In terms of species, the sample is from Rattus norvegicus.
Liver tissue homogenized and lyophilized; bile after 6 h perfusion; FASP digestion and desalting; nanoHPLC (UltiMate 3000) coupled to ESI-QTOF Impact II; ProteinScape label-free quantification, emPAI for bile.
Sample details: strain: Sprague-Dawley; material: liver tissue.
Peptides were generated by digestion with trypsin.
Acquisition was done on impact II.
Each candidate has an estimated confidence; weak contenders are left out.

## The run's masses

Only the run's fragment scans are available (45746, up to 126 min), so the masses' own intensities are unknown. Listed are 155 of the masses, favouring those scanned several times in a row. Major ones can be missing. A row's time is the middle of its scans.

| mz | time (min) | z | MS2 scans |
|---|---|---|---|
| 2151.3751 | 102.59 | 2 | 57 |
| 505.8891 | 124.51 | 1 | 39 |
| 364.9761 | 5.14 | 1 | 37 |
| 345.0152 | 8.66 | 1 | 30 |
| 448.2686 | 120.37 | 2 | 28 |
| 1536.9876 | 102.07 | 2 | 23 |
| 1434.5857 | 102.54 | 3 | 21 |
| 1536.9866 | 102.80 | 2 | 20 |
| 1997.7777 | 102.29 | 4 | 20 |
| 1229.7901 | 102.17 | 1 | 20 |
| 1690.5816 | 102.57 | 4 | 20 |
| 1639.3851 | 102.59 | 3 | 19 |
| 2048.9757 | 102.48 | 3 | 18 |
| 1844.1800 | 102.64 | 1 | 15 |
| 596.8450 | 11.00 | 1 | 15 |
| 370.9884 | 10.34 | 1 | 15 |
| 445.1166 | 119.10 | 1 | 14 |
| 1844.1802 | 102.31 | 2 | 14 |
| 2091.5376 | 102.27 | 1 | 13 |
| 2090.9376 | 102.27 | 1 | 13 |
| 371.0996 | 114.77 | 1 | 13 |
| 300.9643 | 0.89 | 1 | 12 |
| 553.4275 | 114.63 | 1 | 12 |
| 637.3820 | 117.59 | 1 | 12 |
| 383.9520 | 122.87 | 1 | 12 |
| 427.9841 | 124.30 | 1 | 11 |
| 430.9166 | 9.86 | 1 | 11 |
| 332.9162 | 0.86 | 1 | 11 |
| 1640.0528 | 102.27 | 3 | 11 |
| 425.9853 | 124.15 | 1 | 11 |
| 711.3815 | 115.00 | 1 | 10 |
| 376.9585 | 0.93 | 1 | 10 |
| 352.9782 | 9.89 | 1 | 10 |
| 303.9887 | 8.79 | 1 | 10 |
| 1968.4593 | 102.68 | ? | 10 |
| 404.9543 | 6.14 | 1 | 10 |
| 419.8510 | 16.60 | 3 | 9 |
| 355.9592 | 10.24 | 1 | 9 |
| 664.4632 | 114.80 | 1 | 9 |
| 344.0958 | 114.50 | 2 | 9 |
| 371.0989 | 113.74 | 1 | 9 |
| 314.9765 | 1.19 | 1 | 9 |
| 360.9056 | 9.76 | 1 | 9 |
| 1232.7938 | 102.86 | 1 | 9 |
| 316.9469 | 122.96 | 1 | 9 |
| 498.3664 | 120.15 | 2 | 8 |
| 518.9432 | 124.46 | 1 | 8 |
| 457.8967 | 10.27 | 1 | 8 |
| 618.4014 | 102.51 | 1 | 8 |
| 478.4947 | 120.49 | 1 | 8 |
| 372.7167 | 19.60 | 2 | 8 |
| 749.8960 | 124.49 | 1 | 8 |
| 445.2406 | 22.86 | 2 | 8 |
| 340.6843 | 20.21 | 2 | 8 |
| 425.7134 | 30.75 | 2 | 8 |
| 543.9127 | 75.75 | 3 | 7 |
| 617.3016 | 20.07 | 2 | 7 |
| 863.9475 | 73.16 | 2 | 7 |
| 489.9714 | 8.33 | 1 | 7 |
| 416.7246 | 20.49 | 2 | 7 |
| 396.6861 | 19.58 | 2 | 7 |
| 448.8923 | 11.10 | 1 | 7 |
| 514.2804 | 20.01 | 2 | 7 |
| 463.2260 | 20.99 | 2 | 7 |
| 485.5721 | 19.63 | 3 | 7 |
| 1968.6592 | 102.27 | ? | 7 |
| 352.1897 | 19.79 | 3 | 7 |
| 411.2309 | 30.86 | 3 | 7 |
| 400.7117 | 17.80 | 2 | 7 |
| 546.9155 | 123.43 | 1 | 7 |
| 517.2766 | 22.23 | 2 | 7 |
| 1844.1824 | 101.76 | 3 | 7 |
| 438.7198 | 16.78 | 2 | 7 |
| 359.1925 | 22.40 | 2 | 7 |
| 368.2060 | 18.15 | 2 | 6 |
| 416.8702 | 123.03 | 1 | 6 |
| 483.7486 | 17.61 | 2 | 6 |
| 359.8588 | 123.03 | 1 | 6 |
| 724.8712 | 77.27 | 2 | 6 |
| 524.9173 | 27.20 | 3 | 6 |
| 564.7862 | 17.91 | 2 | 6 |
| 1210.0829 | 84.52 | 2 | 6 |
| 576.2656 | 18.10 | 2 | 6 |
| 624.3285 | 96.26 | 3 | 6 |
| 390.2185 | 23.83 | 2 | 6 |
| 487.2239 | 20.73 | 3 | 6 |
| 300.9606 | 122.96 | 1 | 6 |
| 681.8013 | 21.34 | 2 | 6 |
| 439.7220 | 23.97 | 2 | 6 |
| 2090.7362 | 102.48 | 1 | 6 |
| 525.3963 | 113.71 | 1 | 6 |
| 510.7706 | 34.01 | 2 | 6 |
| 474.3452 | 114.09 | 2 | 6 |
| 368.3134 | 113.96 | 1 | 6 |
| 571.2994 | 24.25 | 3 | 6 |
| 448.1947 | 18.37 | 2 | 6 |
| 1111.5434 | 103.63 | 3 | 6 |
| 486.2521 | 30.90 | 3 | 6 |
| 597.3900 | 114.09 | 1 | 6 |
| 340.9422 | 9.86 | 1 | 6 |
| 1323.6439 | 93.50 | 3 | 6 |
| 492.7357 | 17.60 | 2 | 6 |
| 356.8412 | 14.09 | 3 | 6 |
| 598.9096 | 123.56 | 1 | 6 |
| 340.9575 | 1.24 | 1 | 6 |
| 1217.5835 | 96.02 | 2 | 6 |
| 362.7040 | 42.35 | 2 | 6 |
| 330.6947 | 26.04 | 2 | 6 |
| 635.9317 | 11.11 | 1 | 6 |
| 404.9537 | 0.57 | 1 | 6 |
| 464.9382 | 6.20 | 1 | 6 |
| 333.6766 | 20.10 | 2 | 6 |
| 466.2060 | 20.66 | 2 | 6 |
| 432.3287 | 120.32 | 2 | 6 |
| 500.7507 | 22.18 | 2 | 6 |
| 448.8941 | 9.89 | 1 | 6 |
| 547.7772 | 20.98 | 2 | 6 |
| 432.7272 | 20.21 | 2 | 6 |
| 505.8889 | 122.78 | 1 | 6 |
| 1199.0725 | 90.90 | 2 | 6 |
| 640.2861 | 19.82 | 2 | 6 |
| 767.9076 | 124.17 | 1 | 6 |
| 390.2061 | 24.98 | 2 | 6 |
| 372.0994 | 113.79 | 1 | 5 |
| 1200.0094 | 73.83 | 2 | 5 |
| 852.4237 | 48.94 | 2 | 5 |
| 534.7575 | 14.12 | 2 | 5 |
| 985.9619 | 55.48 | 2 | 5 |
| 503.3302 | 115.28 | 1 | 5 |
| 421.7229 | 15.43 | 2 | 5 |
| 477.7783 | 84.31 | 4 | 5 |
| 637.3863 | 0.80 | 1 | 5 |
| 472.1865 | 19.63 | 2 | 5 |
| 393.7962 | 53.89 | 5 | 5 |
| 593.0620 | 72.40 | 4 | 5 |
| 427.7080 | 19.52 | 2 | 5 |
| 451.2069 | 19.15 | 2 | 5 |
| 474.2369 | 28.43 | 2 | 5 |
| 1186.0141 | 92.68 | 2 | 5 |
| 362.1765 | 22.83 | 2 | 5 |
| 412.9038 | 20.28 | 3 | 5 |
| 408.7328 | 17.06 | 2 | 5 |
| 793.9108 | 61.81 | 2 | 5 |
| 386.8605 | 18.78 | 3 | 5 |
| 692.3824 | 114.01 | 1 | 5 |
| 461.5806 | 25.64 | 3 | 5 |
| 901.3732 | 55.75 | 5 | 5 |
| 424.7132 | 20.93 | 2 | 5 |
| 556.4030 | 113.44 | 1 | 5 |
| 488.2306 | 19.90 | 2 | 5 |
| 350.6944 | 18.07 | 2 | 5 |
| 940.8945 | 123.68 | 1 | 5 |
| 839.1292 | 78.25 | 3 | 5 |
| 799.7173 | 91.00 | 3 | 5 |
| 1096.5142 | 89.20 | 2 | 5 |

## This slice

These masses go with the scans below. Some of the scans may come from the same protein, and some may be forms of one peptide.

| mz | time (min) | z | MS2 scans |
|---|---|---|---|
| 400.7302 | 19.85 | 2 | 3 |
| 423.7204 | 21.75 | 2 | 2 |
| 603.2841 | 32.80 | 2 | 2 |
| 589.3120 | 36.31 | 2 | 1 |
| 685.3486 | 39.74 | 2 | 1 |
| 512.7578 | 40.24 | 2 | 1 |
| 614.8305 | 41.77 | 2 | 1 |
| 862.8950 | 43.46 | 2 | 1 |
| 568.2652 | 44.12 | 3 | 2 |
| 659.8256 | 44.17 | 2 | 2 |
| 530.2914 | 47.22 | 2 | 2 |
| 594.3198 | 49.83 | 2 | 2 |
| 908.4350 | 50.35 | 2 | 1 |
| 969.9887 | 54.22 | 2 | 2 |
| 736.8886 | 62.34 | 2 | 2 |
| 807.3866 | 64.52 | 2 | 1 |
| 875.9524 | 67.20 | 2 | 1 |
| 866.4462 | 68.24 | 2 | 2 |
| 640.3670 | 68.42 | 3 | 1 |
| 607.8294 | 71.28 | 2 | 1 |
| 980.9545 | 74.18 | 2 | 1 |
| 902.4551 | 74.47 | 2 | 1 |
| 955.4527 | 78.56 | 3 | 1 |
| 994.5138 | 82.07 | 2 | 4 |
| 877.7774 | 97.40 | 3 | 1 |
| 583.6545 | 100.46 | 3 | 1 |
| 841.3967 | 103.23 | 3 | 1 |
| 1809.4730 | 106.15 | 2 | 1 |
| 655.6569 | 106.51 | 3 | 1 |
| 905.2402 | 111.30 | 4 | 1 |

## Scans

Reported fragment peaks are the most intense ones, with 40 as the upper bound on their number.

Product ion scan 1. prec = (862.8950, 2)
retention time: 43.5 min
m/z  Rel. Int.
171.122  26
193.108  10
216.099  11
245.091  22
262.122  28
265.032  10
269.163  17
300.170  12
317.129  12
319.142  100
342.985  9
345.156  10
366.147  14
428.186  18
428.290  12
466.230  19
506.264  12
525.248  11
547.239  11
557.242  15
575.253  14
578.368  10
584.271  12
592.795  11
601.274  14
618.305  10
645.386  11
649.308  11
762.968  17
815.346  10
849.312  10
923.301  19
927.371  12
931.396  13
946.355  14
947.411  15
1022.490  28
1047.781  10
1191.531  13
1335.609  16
Top hit: FNGAPTDNFQQDVGSK (90%)
Fragment matches: y9+ at 1022.490, y12+ at 1335.609, b2+ at 262.122, b3+ at 319.142, b2-NH3+ at 245.091

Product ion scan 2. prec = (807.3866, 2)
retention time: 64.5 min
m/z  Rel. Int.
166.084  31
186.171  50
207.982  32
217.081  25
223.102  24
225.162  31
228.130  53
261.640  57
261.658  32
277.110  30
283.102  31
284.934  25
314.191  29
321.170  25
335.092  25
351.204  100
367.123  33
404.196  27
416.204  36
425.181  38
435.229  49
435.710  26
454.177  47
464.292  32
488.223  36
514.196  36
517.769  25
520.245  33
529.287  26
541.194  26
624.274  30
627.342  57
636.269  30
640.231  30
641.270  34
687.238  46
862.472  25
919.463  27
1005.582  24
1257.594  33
Top hit: LNEGTDEDIYLFGK (75%) or another sequence or form (25%)
Fragment matches: y3+ at 351.204, y4+ at 464.292, y5+ at 627.342, y11+ at 1257.594, b2+ at 228.130

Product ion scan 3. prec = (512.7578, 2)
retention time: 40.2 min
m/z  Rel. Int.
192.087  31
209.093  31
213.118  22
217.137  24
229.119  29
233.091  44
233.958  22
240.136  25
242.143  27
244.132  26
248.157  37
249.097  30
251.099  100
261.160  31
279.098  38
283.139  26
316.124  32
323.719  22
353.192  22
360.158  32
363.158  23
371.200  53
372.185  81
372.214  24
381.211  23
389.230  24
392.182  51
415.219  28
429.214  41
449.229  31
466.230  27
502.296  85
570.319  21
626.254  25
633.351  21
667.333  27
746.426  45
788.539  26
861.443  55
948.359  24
Top hit: YDLMIQNK (99%)
Fragment matches: y2+ at 261.160, y4+ at 502.296, y5+ at 633.351, y6+ at 746.426, y7+ at 861.443, b2+ at 279.098, b3+ at 392.182, y2-NH3+ at 244.132, y3-NH3+ at 372.185, a2+ at 251.099, internal DLM at 360.158

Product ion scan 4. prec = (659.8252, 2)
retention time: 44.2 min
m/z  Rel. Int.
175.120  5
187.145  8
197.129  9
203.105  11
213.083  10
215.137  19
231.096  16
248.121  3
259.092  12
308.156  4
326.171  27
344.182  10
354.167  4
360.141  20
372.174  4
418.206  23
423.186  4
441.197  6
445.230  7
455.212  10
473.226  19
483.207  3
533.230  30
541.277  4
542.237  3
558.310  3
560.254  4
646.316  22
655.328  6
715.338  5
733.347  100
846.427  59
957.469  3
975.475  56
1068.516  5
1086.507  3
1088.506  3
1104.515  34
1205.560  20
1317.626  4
Top hit: LTEELSLDQDR (99%)
Fragment matches: y1+ at 175.120, y3+ at 418.206, y4+ at 533.230, y5+ at 646.316, y6+ at 733.347, y7+ at 846.427, y8+ at 975.475, y9+ at 1104.515, y10+ at 1205.560, b2+ at 215.137, b3+ at 344.182, b4+ at 473.226, y6-H2O+ at 715.338, y8-H2O+ at 957.469, y9-H2O+ at 1086.507, b2-H2O+ at 197.129, b3-H2O+ at 326.171, b4-H2O+ at 455.212, b6-H2O+ at 655.328, a2+ at 187.145, a4+ at 445.230, internal TE-CO at 203.105, internal TE at 231.096, internal EE at 259.092, internal EEL-H2O at 354.167, internal TEE at 360.141, internal EEL at 372.174

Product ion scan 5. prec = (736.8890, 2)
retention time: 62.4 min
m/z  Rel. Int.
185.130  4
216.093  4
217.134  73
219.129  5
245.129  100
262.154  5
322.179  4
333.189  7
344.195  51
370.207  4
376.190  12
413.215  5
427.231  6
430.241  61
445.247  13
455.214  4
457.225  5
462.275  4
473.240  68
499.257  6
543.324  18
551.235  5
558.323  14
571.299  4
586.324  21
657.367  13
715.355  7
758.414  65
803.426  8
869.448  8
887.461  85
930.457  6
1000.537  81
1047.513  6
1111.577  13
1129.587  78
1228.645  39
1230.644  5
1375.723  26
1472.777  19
Top hit: PFVELETNLPASR (99%)
Fragment matches: y2+ at 262.154, y3+ at 333.189, y4+ at 430.241, y5+ at 543.324, y6+ at 657.367, y7+ at 758.414, y8+ at 887.461, y9+ at 1000.537, y10+ at 1129.587, y11+ at 1228.645, y12+ at 1375.723, b2+ at 245.129, b3+ at 344.195, b4+ at 473.240, b5+ at 586.324, b8+ at 930.457, y4-NH3+ at 413.215, y8-H2O+ at 869.448, y10-H2O+ at 1111.577, a2+ at 217.134, a4+ at 445.247, precursor+ at 1472.777, internal FVE at 376.190

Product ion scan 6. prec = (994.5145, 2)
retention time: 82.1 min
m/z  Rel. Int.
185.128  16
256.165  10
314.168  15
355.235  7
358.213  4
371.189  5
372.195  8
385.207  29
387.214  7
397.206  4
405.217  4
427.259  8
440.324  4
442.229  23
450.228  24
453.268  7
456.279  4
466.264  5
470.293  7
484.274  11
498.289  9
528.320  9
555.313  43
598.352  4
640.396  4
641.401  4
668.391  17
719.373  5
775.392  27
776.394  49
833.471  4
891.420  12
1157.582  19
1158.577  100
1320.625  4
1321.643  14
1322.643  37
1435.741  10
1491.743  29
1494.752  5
Top hit: AIAELGIYPAVDPLDSTSR (99%)
Fragment matches: y4+ at 450.228, y7+ at 775.392, y11+ at 1157.582, y12+ at 1320.625, b2+ at 185.128, b3+ at 256.165, b4+ at 385.207, b5+ at 498.289, b6+ at 555.313, b7+ at 668.391, a5+ at 470.293, a7+ at 640.396, internal IAE at 314.168, internal AELG at 371.189

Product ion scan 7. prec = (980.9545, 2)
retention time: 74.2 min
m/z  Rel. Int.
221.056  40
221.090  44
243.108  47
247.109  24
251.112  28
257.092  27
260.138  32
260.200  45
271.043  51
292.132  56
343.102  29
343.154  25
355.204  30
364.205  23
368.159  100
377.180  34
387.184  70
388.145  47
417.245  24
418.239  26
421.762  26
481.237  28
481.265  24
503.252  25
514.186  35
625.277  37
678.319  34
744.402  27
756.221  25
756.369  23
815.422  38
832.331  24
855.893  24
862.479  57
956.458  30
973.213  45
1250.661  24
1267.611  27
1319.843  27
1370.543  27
Top hit: YGAVWTGDNTAEWSYLK (90%)
Fragment matches: y2+ at 260.200, b2+ at 221.090, b3+ at 292.132, b6+ at 678.319

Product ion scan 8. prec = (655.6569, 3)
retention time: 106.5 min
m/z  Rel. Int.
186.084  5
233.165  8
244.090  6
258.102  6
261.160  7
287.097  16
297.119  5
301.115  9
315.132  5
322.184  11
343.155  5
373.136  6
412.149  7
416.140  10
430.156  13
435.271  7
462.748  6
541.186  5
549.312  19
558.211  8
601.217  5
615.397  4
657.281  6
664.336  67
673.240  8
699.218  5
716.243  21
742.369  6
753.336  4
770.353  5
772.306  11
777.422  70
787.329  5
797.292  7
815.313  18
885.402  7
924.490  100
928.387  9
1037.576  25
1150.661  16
Top hit: (carb)-DQEGQDVLLFIDNIFR (40%) or another sequence or form (60%)
Fragment matches: y2+ at 322.184, y3+ at 435.271, y4+ at 549.312, y5+ at 664.336, y6+ at 777.422, y7+ at 924.490, y7++ at 462.748, y8+ at 1037.576, y9+ at 1150.661, b2+ at 287.097, b3+ at 416.140, b5+ at 601.217, b6+ at 716.243, b7+ at 815.313, b8+ at 928.387, b6-NH3+ at 699.218, b7-H2O+ at 797.292, internal LF-CO at 233.165, internal QD at 244.090, internal LF at 261.160, internal GQD at 301.115, internal EGQD at 430.156

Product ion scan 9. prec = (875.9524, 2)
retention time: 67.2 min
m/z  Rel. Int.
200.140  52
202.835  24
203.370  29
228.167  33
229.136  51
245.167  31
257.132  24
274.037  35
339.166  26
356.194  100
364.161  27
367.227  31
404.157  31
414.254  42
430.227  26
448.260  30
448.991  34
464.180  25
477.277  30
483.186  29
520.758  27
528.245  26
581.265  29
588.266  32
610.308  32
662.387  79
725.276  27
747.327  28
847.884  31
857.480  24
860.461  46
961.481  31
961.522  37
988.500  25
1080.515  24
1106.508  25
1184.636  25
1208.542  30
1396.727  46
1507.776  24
Top hit: NLQPGSEYTVTLMAVK (60%) or another sequence or form (40%)
Fragment matches: y4+ at 448.260, y6+ at 662.387, b3+ at 356.194, b3-NH3+ at 339.166, a2+ at 200.140

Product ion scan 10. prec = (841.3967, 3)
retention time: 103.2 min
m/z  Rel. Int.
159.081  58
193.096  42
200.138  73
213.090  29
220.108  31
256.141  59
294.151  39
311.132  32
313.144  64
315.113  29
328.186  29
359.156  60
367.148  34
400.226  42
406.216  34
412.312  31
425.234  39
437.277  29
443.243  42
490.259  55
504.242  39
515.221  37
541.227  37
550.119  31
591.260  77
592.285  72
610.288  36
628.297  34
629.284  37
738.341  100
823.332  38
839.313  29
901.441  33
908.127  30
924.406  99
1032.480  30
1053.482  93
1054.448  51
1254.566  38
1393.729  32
Top hit: EAQGEILYSAFFLEWFSEEAR (90%)
Fragment matches: y4+ at 504.242, y6+ at 738.341, y7+ at 924.406, y8+ at 1053.482, b6+ at 628.297, b3-H2O+ at 311.132, b6-H2O+ at 610.288

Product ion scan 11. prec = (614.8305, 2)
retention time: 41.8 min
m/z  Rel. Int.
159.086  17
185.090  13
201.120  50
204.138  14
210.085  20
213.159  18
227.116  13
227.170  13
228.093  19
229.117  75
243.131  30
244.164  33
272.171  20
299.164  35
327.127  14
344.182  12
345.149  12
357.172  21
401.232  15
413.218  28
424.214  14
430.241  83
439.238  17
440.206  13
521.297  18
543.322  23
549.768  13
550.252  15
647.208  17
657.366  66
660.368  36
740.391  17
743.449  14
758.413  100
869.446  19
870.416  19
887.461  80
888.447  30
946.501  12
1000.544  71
Compared with scan 5, this peptide measures about 244.12 Da lighter. Shared peaks include that scan's y4+, y5+, y6+, y7+, y8+ and y9+. Shifted by that mass: scan 5's b4+ to 229.117 (b2+ here).
Top hit: VELETNLPASR (99%)
Fragment matches: y4+ at 430.241, y5+ at 543.322, y5++ at 272.171, y6+ at 657.366, y7+ at 758.413, y8+ at 887.461, y9+ at 1000.544, b2+ at 229.117, y4-NH3+ at 413.218, y7-H2O+ at 740.391, y8-H2O+ at 869.446, y8-NH3+ at 870.416, a2+ at 201.120, internal EL at 243.131, internal LET at 344.182

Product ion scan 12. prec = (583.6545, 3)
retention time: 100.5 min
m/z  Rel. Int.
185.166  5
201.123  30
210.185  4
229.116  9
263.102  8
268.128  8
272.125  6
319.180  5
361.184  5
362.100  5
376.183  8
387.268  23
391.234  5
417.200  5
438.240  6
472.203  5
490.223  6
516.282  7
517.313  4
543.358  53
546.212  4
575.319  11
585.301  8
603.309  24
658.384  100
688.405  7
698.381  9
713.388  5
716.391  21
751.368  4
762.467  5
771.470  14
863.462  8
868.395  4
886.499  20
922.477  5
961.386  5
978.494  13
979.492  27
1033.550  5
Top hit: SPTFGLLFDIDGVLVR (99%)
Fragment matches: y3+ at 387.268, y5+ at 543.358, y6+ at 658.384, y7+ at 771.470, y8+ at 886.499, y9+ at 1033.550, b5+ at 490.223, b6+ at 603.309, b7+ at 716.391, b8+ at 863.462, b9+ at 978.494, b3-H2O+ at 268.128, b6-H2O+ at 585.301, b7-H2O+ at 698.381, a6+ at 575.319, internal DI-CO at 201.123, internal DI at 229.116, internal FD at 263.102, internal LFD at 376.183, internal PTFGL at 516.282

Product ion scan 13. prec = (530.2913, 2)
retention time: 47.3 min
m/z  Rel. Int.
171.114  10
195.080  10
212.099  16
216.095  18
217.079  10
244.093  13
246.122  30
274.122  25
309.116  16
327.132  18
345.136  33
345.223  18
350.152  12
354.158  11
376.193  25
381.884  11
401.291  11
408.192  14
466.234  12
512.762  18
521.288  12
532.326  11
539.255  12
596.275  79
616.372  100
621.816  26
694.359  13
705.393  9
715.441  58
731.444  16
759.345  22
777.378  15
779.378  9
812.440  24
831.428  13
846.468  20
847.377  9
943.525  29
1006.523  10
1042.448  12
Top hit: AGSEVSALLGR (75%) or another sequence or form (25%)
Fragment matches: y3+ at 345.223, y6+ at 616.372, y7+ at 715.441, b3+ at 216.095, b4+ at 345.136, b4-H2O+ at 327.132, precursor-H2O++ at 521.288

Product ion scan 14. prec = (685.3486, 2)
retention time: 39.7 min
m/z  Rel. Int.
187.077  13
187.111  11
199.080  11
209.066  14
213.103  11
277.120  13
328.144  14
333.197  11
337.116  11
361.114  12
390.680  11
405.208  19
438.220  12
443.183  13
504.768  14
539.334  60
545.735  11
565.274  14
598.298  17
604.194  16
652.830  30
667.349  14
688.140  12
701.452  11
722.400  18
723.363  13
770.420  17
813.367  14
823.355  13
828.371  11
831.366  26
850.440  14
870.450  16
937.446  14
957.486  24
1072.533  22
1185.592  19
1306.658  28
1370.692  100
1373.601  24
Top hit: SPLDSTTEPPAVR (90%)
Fragment matches: y5+ at 539.334, y8+ at 870.450, y9+ at 957.486, y10+ at 1072.533, y11+ at 1185.592, b8+ at 831.366, b8-H2O+ at 813.367

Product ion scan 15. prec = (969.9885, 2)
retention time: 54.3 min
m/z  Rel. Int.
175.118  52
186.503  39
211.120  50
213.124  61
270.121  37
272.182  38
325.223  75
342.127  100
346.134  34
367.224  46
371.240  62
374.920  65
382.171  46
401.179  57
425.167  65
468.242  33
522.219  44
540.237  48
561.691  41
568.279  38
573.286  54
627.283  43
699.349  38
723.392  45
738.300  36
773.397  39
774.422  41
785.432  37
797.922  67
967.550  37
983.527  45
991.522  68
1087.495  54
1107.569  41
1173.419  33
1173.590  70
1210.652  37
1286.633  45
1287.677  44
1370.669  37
Top hit: EESPPLIGQQSTVSDVPR (60%) or another sequence or form (40%)
Fragment matches: y1+ at 175.118, y3+ at 371.240, y11+ at 1173.590, b5+ at 540.237, b4-H2O+ at 425.167, b5-H2O+ at 522.219

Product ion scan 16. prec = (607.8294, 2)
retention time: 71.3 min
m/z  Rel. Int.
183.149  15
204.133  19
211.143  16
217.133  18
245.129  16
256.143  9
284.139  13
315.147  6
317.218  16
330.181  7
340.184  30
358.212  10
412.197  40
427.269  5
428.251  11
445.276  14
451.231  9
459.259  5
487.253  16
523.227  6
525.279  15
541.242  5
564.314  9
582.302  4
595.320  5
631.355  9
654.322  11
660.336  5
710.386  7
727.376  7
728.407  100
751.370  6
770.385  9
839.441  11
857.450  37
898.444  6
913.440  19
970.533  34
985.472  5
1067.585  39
Top hit: FPLEPWQIGK (99%)
Fragment matches: y2+ at 204.133, y3+ at 317.218, y4+ at 445.276, y5+ at 631.355, y6+ at 728.407, y7+ at 857.450, y8+ at 970.533, y9+ at 1067.585, b2+ at 245.129, b3+ at 358.212, b4+ at 487.253, b6+ at 770.385, b7+ at 898.444, y4-NH3+ at 428.251, y7-H2O+ at 839.441, a2+ at 217.133, a4+ at 459.259, internal PL-CO at 183.149, internal PL at 211.143, internal PW-CO at 256.143, internal PW at 284.139, internal WQ at 315.147, internal PLE at 340.184, internal PWQ at 412.197, internal PWQI at 525.279, internal EPWQ at 541.242, internal PWQIG at 582.302, internal PLEPWQ at 751.370

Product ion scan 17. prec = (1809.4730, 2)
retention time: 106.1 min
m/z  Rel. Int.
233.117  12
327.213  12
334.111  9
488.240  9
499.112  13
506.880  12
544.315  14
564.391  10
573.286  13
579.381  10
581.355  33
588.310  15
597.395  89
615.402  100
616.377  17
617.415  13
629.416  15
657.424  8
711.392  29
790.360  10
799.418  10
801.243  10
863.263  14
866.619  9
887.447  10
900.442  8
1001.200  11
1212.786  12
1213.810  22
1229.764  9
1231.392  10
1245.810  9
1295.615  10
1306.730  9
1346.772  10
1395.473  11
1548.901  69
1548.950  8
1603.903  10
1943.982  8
Top hit: AGTATGQIVAVIGAVVDVQFDEGLPPILNALEVQGR (60%) or another sequence or form (40%)
Fragment matches: y5+ at 588.310, y12+ at 1306.730, b9+ at 799.418

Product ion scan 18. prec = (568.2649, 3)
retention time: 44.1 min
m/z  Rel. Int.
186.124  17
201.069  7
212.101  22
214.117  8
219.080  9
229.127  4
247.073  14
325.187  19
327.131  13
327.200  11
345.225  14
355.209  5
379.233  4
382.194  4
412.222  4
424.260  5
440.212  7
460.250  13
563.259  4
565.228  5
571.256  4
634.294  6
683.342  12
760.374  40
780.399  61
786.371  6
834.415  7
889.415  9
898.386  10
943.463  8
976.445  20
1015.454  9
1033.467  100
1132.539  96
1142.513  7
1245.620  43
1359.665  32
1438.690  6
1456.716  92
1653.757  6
Top hit: MDPNIVGSEHYDVAR (99%)
Fragment matches: y3+ at 345.225, y4+ at 460.250, y6+ at 760.374, y7+ at 889.415, y8+ at 976.445, y9+ at 1033.467, y10+ at 1132.539, y11+ at 1245.620, y12+ at 1359.665, y13+ at 1456.716, y14++ at 786.371, b2+ at 247.073, b5+ at 571.256, y2-NH3+ at 229.127, y9-H2O+ at 1015.454, y13-H2O+ at 1438.690, a2+ at 219.080, internal PN at 212.101, internal PNI at 325.187, internal DPN at 327.131, internal NIV at 327.200, internal DPNI at 440.212

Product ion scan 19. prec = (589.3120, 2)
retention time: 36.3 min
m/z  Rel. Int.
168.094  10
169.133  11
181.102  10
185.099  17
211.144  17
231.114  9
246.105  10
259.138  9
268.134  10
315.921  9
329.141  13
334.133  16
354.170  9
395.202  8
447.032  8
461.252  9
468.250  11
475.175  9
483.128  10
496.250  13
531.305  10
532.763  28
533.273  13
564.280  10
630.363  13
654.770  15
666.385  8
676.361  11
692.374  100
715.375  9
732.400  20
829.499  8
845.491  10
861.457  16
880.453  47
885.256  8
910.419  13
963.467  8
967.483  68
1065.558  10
Top hit: LPSTSPVTGYR (99%)
Fragment matches: y3+ at 395.202, y4+ at 496.250, y6+ at 692.374, y8+ at 880.453, y9+ at 967.483, y10++ at 532.763, b2+ at 211.144, b5-H2O+ at 468.250

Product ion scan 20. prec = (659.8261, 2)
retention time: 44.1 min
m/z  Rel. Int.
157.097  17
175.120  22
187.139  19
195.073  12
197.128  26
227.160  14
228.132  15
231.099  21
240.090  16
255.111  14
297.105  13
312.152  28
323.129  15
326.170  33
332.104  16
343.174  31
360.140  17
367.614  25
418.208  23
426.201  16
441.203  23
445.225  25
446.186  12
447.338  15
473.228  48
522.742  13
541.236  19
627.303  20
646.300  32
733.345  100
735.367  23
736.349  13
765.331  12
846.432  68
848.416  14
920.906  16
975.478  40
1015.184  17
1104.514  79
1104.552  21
The same precursor as scan 4 and at about the same time. The peaks in common include scan 4's b4+, y1+, y3+, y6+, y7+, y8+ and y9+.
Top hit: LTEELSLDQDR (99%)
Fragment matches: y1+ at 175.120, y3+ at 418.208, y6+ at 733.345, y7+ at 846.432, y8+ at 975.478, y9+ at 1104.514, b4+ at 473.228, b2-H2O+ at 197.128, b3-H2O+ at 326.170, internal TE at 231.099, internal TEE at 360.140

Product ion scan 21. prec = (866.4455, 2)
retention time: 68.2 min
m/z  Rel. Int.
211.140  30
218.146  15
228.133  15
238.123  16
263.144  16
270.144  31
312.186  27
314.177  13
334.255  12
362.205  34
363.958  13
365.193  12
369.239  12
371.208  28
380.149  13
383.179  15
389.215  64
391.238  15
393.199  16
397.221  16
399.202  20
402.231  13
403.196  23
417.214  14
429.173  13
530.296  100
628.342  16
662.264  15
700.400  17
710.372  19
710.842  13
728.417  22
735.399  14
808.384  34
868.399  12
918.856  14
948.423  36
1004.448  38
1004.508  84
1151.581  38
Top hit: LPTPATFPVYDPASGAK (85%) or another sequence or form (15%)
Fragment matches: y2+ at 218.146, y4+ at 362.205, y6+ at 530.296, y8+ at 808.384, y10+ at 1004.508, y11+ at 1151.581, b2+ at 211.140, b4-H2O+ at 391.238, internal TPA at 270.144, internal PATF at 417.214

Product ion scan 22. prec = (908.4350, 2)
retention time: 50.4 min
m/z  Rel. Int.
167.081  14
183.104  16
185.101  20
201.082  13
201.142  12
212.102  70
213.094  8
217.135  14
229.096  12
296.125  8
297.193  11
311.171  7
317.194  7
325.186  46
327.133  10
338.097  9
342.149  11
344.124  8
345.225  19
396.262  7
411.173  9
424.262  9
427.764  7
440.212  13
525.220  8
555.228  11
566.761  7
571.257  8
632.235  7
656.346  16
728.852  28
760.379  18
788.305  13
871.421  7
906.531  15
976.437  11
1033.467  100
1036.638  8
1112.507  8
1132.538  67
Relative to scan 18, the neutral mass is about 113.08 Da heavier. Recurring here: scan 18's y3+, y6+, y8+, y9+ and y10+.
Top hit: IMDPNIVGSEHYDVAR (90%)
Fragment matches: y3+ at 345.225, y6+ at 760.379, y8+ at 976.437, y9+ at 1033.467, y10+ at 1132.538, y13++ at 728.852, b5+ at 571.257, y7-H2O+ at 871.421, b3-H2O+ at 342.149, a2+ at 217.135, internal PN at 212.102, internal PNI at 325.186, internal DPNI at 440.212

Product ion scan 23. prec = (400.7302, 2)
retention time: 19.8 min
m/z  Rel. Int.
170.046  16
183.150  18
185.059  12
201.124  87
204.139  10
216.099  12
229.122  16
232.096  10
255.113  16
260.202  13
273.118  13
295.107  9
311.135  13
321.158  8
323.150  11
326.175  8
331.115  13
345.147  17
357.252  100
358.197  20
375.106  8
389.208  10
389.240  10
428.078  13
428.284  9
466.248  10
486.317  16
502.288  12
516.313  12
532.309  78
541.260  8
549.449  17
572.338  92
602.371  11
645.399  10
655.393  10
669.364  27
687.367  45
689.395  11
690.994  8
Top hit: LDSGAPIK (95%)
Fragment matches: y2+ at 260.202, y3+ at 357.252, y4+ at 428.284, y6+ at 572.338, y7+ at 687.367, b2+ at 229.122, b6+ at 541.260, y7-H2O+ at 669.364, a2+ at 201.124, internal SGA at 216.099

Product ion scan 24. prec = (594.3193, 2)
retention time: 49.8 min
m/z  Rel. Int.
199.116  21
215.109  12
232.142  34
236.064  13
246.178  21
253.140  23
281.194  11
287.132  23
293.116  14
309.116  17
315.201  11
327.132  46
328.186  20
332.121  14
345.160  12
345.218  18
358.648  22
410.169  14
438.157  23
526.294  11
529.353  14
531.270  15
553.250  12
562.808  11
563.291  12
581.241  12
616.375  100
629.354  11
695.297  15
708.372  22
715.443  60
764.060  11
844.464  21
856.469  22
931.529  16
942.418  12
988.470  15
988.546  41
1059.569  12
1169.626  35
Top hit: QAGSEVSALLGR (99%)
Fragment matches: y2+ at 232.142, y3+ at 345.218, y5+ at 529.353, y6+ at 616.375, y7+ at 715.443, y9+ at 931.529, y10+ at 988.546, y11+ at 1059.569, b4-NH3+ at 327.132

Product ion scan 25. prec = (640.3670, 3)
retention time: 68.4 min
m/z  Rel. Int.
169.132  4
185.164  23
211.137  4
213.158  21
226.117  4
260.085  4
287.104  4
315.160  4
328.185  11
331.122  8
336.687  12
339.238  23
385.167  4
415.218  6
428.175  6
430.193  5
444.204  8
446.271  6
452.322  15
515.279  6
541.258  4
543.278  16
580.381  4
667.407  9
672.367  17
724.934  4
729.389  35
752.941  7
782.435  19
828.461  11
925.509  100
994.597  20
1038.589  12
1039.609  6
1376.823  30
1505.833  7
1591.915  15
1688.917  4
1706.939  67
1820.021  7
Top hit: VLDSGAPIKIPVGPETLGR (99%)
Fragment matches: y4+ at 446.271, y6+ at 672.367, y6++ at 336.687, y7+ at 729.389, y8+ at 828.461, y9+ at 925.509, y10+ at 1038.589, y13+ at 1376.823, y15++ at 752.941, y16+ at 1591.915, y17+ at 1706.939, y18+ at 1820.021, b2+ at 213.158, b3+ at 328.185, b4+ at 415.218, b6+ at 543.278, b10+ at 994.597, y17-H2O+ at 1688.917, a2+ at 185.164, a6+ at 515.279, internal GAP at 226.117, internal DSG at 260.085, internal DSGA at 331.122, internal PIK at 339.238, internal PIKI at 452.322

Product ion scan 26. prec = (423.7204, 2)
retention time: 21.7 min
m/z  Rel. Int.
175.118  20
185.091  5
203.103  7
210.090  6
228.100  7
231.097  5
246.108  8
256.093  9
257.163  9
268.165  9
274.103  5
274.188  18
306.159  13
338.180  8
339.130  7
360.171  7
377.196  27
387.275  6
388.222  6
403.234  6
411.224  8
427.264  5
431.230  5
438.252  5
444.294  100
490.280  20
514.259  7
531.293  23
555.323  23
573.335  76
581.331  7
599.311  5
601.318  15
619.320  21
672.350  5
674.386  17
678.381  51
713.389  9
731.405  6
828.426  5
Top hit: DGTEGLVR (99%)
Fragment matches: y1+ at 175.118, y2+ at 274.188, y3+ at 387.275, y4+ at 444.294, y5+ at 573.335, y6+ at 674.386, y7+ at 731.405, b3+ at 274.103, y2-NH3+ at 257.163, y4-NH3+ at 427.264, y5-H2O+ at 555.323, y7-H2O+ at 713.389, b3-H2O+ at 256.093, a3+ at 246.108, internal TE-CO at 203.103, internal TE at 231.097

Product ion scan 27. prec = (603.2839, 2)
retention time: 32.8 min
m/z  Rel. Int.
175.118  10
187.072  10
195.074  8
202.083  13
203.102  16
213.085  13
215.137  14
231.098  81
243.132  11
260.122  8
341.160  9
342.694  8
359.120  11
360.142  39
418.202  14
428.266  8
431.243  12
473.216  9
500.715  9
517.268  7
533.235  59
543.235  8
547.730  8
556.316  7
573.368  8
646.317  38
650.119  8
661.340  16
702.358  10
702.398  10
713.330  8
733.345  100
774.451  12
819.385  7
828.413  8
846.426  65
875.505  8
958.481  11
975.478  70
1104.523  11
Relative to scan 4, the neutral mass is about 113.08 Da lighter. Shared peaks include that scan's y1+, y3+, y4+, y5+, y6+, y7+, y8+ and y9+. Moved by the same mass: scan 4's b3+ to 231.098 (b2+ here), b4+ to 360.142 (b3+ here).
Top hit: TEELSLDQDR (99%)
Fragment matches: y1+ at 175.118, y3+ at 418.202, y4+ at 533.235, y5+ at 646.317, y6+ at 733.345, y7+ at 846.426, y8+ at 975.478, y9+ at 1104.523, b2+ at 231.098, b3+ at 360.142, b4+ at 473.216, y7-H2O+ at 828.413, b2-H2O+ at 213.085, a2+ at 203.102, internal DQD at 359.120

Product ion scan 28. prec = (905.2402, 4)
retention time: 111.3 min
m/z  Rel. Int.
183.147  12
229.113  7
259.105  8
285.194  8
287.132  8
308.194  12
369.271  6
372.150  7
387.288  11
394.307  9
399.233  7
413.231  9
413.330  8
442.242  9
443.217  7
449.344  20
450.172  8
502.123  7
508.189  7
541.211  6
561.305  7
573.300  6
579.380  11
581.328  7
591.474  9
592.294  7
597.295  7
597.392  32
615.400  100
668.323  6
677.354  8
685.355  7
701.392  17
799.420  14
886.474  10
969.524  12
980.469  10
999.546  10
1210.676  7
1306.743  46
Top hit: AGTATGQIVAVIGAVVDVQFDEGLPPILNALEVQGR (60%) or another sequence or form (40%)
Fragment matches: y6+ at 701.392, y8+ at 886.474, y9+ at 999.546, y12+ at 1306.743, b9+ at 799.420, b11+ at 969.524, b14+ at 1210.676, y4-NH3+ at 442.242, internal TGQ at 287.132, internal LPP at 308.194

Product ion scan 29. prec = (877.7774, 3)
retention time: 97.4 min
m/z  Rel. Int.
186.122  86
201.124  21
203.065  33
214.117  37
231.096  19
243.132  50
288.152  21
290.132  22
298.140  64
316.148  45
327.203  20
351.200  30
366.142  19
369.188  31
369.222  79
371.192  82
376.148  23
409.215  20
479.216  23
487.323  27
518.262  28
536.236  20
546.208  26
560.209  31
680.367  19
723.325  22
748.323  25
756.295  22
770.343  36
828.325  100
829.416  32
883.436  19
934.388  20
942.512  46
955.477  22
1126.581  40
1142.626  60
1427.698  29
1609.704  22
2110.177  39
Top hit: DSLYTEGILIVWDPSVYHADIPK (90%)
Fragment matches: y6+ at 680.367, y10+ at 1126.581, y12+ at 1427.698, b2+ at 203.065, b3+ at 316.148, b4+ at 479.216, b3-H2O+ at 298.140, a3+ at 288.152

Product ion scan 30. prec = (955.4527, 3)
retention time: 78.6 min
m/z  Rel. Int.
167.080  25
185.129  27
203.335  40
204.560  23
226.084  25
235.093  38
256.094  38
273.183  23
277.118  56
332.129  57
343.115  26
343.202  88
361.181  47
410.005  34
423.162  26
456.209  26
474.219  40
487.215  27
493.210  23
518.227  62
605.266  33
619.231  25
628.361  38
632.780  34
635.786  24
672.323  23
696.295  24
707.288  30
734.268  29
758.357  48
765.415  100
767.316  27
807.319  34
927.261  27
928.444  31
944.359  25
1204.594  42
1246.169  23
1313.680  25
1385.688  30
Top hit: TGLDSPTGFDSSDVTANSFTVHWVAPR (60%) or another sequence or form (40%)
Fragment matches: y3+ at 343.202, y5+ at 628.361, y6+ at 765.415, y11+ at 1313.680, b5+ at 474.219, b7+ at 672.323, y17-H2O++ at 928.444, b5-H2O+ at 456.209, internal PTGFD at 518.227

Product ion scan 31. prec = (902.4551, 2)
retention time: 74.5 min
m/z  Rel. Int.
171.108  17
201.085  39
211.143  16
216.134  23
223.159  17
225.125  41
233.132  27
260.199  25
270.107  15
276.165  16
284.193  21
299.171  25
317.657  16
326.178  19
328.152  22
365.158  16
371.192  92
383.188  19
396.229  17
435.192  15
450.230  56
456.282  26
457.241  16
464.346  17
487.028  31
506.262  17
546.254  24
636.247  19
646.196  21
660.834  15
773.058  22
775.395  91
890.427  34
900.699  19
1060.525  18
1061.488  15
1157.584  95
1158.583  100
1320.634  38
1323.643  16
Relative to scan 6, this peptide measures about 184.12 Da lighter. The peaks in common include scan 6's y4+, y7+, y11+ and y12+. Shifted by that mass: that scan's b4+ to 201.085 (b2+ here), b6+ to 371.192 (b4+ here).
Top hit: AELGIYPAVDPLDSTSR (99%)
Fragment matches: y4+ at 450.230, y7+ at 775.395, y8+ at 890.427, y10+ at 1060.525, y11+ at 1157.584, y12+ at 1320.634, y12++ at 660.834, b2+ at 201.085, b4+ at 371.192, internal PL at 211.143, y11+ iso1 at 1158.583

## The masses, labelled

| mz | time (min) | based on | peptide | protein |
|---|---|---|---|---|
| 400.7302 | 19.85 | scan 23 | LDSGAPIK | Atp5f1b |
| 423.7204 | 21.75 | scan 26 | DGTEGLVR | Atp5f1b |
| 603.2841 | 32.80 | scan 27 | TEELSLDQDR | Ddt |
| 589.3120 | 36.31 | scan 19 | LPSTSPVTGYR | Fn1 |
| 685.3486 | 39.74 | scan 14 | SPLDSTTEPPAVR | Sec24c |
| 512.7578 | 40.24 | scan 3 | YDLMIQNK | Aldh5a1 |
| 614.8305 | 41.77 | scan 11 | VELETNLPASR | Ddt |
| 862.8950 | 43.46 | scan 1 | FNGAPTDNFQQDVGSK | St6gal1 |
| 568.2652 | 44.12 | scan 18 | MDPNIVGSEHYDVAR | Atp5f1b |
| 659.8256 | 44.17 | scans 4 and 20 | LTEELSLDQDR | Ddt |
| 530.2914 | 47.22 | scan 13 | AGSEVSALLGR (uncertain) | Atp5f1b, if the peptide is right |
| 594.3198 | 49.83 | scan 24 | QAGSEVSALLGR | Atp5f1b |
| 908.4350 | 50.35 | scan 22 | IMDPNIVGSEHYDVAR | Atp5f1b |
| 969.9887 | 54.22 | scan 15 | EESPPLIGQQSTVSDVPR (uncertain) | Fn1, if the peptide is right |
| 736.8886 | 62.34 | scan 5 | PFVELETNLPASR | Ddt |
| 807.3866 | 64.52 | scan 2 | LNEGTDEDIYLFGK (uncertain) | St6gal1, if the peptide is right |
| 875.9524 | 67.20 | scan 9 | NLQPGSEYTVTLMAVK (uncertain) | Fn1, if the peptide is right |
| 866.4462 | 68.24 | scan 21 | LPTPATFPVYDPASGAK | Aldh5a1 |
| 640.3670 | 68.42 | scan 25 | VLDSGAPIKIPVGPETLGR | Atp5f1b |
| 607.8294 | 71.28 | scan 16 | FPLEPWQIGK | Ddt |
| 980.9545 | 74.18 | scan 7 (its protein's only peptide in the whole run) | YGAVWTGDNTAEWSYLK | Ganc (rests on one peptide) |
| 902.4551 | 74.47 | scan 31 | AELGIYPAVDPLDSTSR | Atp5f1b |
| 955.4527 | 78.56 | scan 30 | TGLDSPTGFDSSDVTANSFTVHWVAPR (uncertain) | Fn1, if the peptide is right |
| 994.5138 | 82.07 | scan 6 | AIAELGIYPAVDPLDSTSR | Atp5f1b |
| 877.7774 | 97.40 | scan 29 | DSLYTEGILIVWDPSVYHADIPK | St6gal1 |
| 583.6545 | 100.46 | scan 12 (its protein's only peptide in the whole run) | SPTFGLLFDIDGVLVR | Hdhd5 (rests on one peptide) |
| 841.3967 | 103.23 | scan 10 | EAQGEILYSAFFLEWFSEEAR | Aldh5a1 |
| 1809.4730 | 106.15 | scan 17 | AGTATGQIVAVIGAVVDVQFDEGLPPILNALEVQGR (uncertain) | Atp5f1b, if the peptide is right |
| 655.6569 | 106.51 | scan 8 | (carb)-DQEGQDVLLFIDNIFR (only a guess) | Atp5f1b, if the peptide is right |
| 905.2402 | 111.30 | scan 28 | AGTATGQIVAVIGAVVDVQFDEGLPPILNALEVQGR (uncertain) | Atp5f1b, if the peptide is right |

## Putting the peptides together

- Scans 1 and 29: 2 peptides of Beta-galactoside alpha-2,6-sialyltransferase 1 (St6gal1, P13721). These scans cover residues 208-223 and 243-265 of its 403 residues. Scan 2 may belong here too.
- Scans 3, 10 and 21: 3 peptides of Succinate-semialdehyde dehydrogenase, mitochondrial (Aldh5a1, P51650). These scans cover residues 58-74, 116-123 and 140-160 of its 523 residues.
- Scans 4, 5, 11, 16, 20 and 27: 5 peptides of D-dopachrome decarboxylase (Ddt, P80254). These scans cover residues 2-14, 85-95 and 101-110 of its 118 residues.
- Scans 6, 18, 22, 23, 24, 25, 26 and 31: 8 peptides of ATP synthase F(1) complex catalytic subunit beta, mitochondrial (Atp5f1b, P10719). These scans cover residues 114-121, 125-143, 313-324 and 388-422 of its 529 residues. Scans 8, 13, 17 and 28 may belong here too.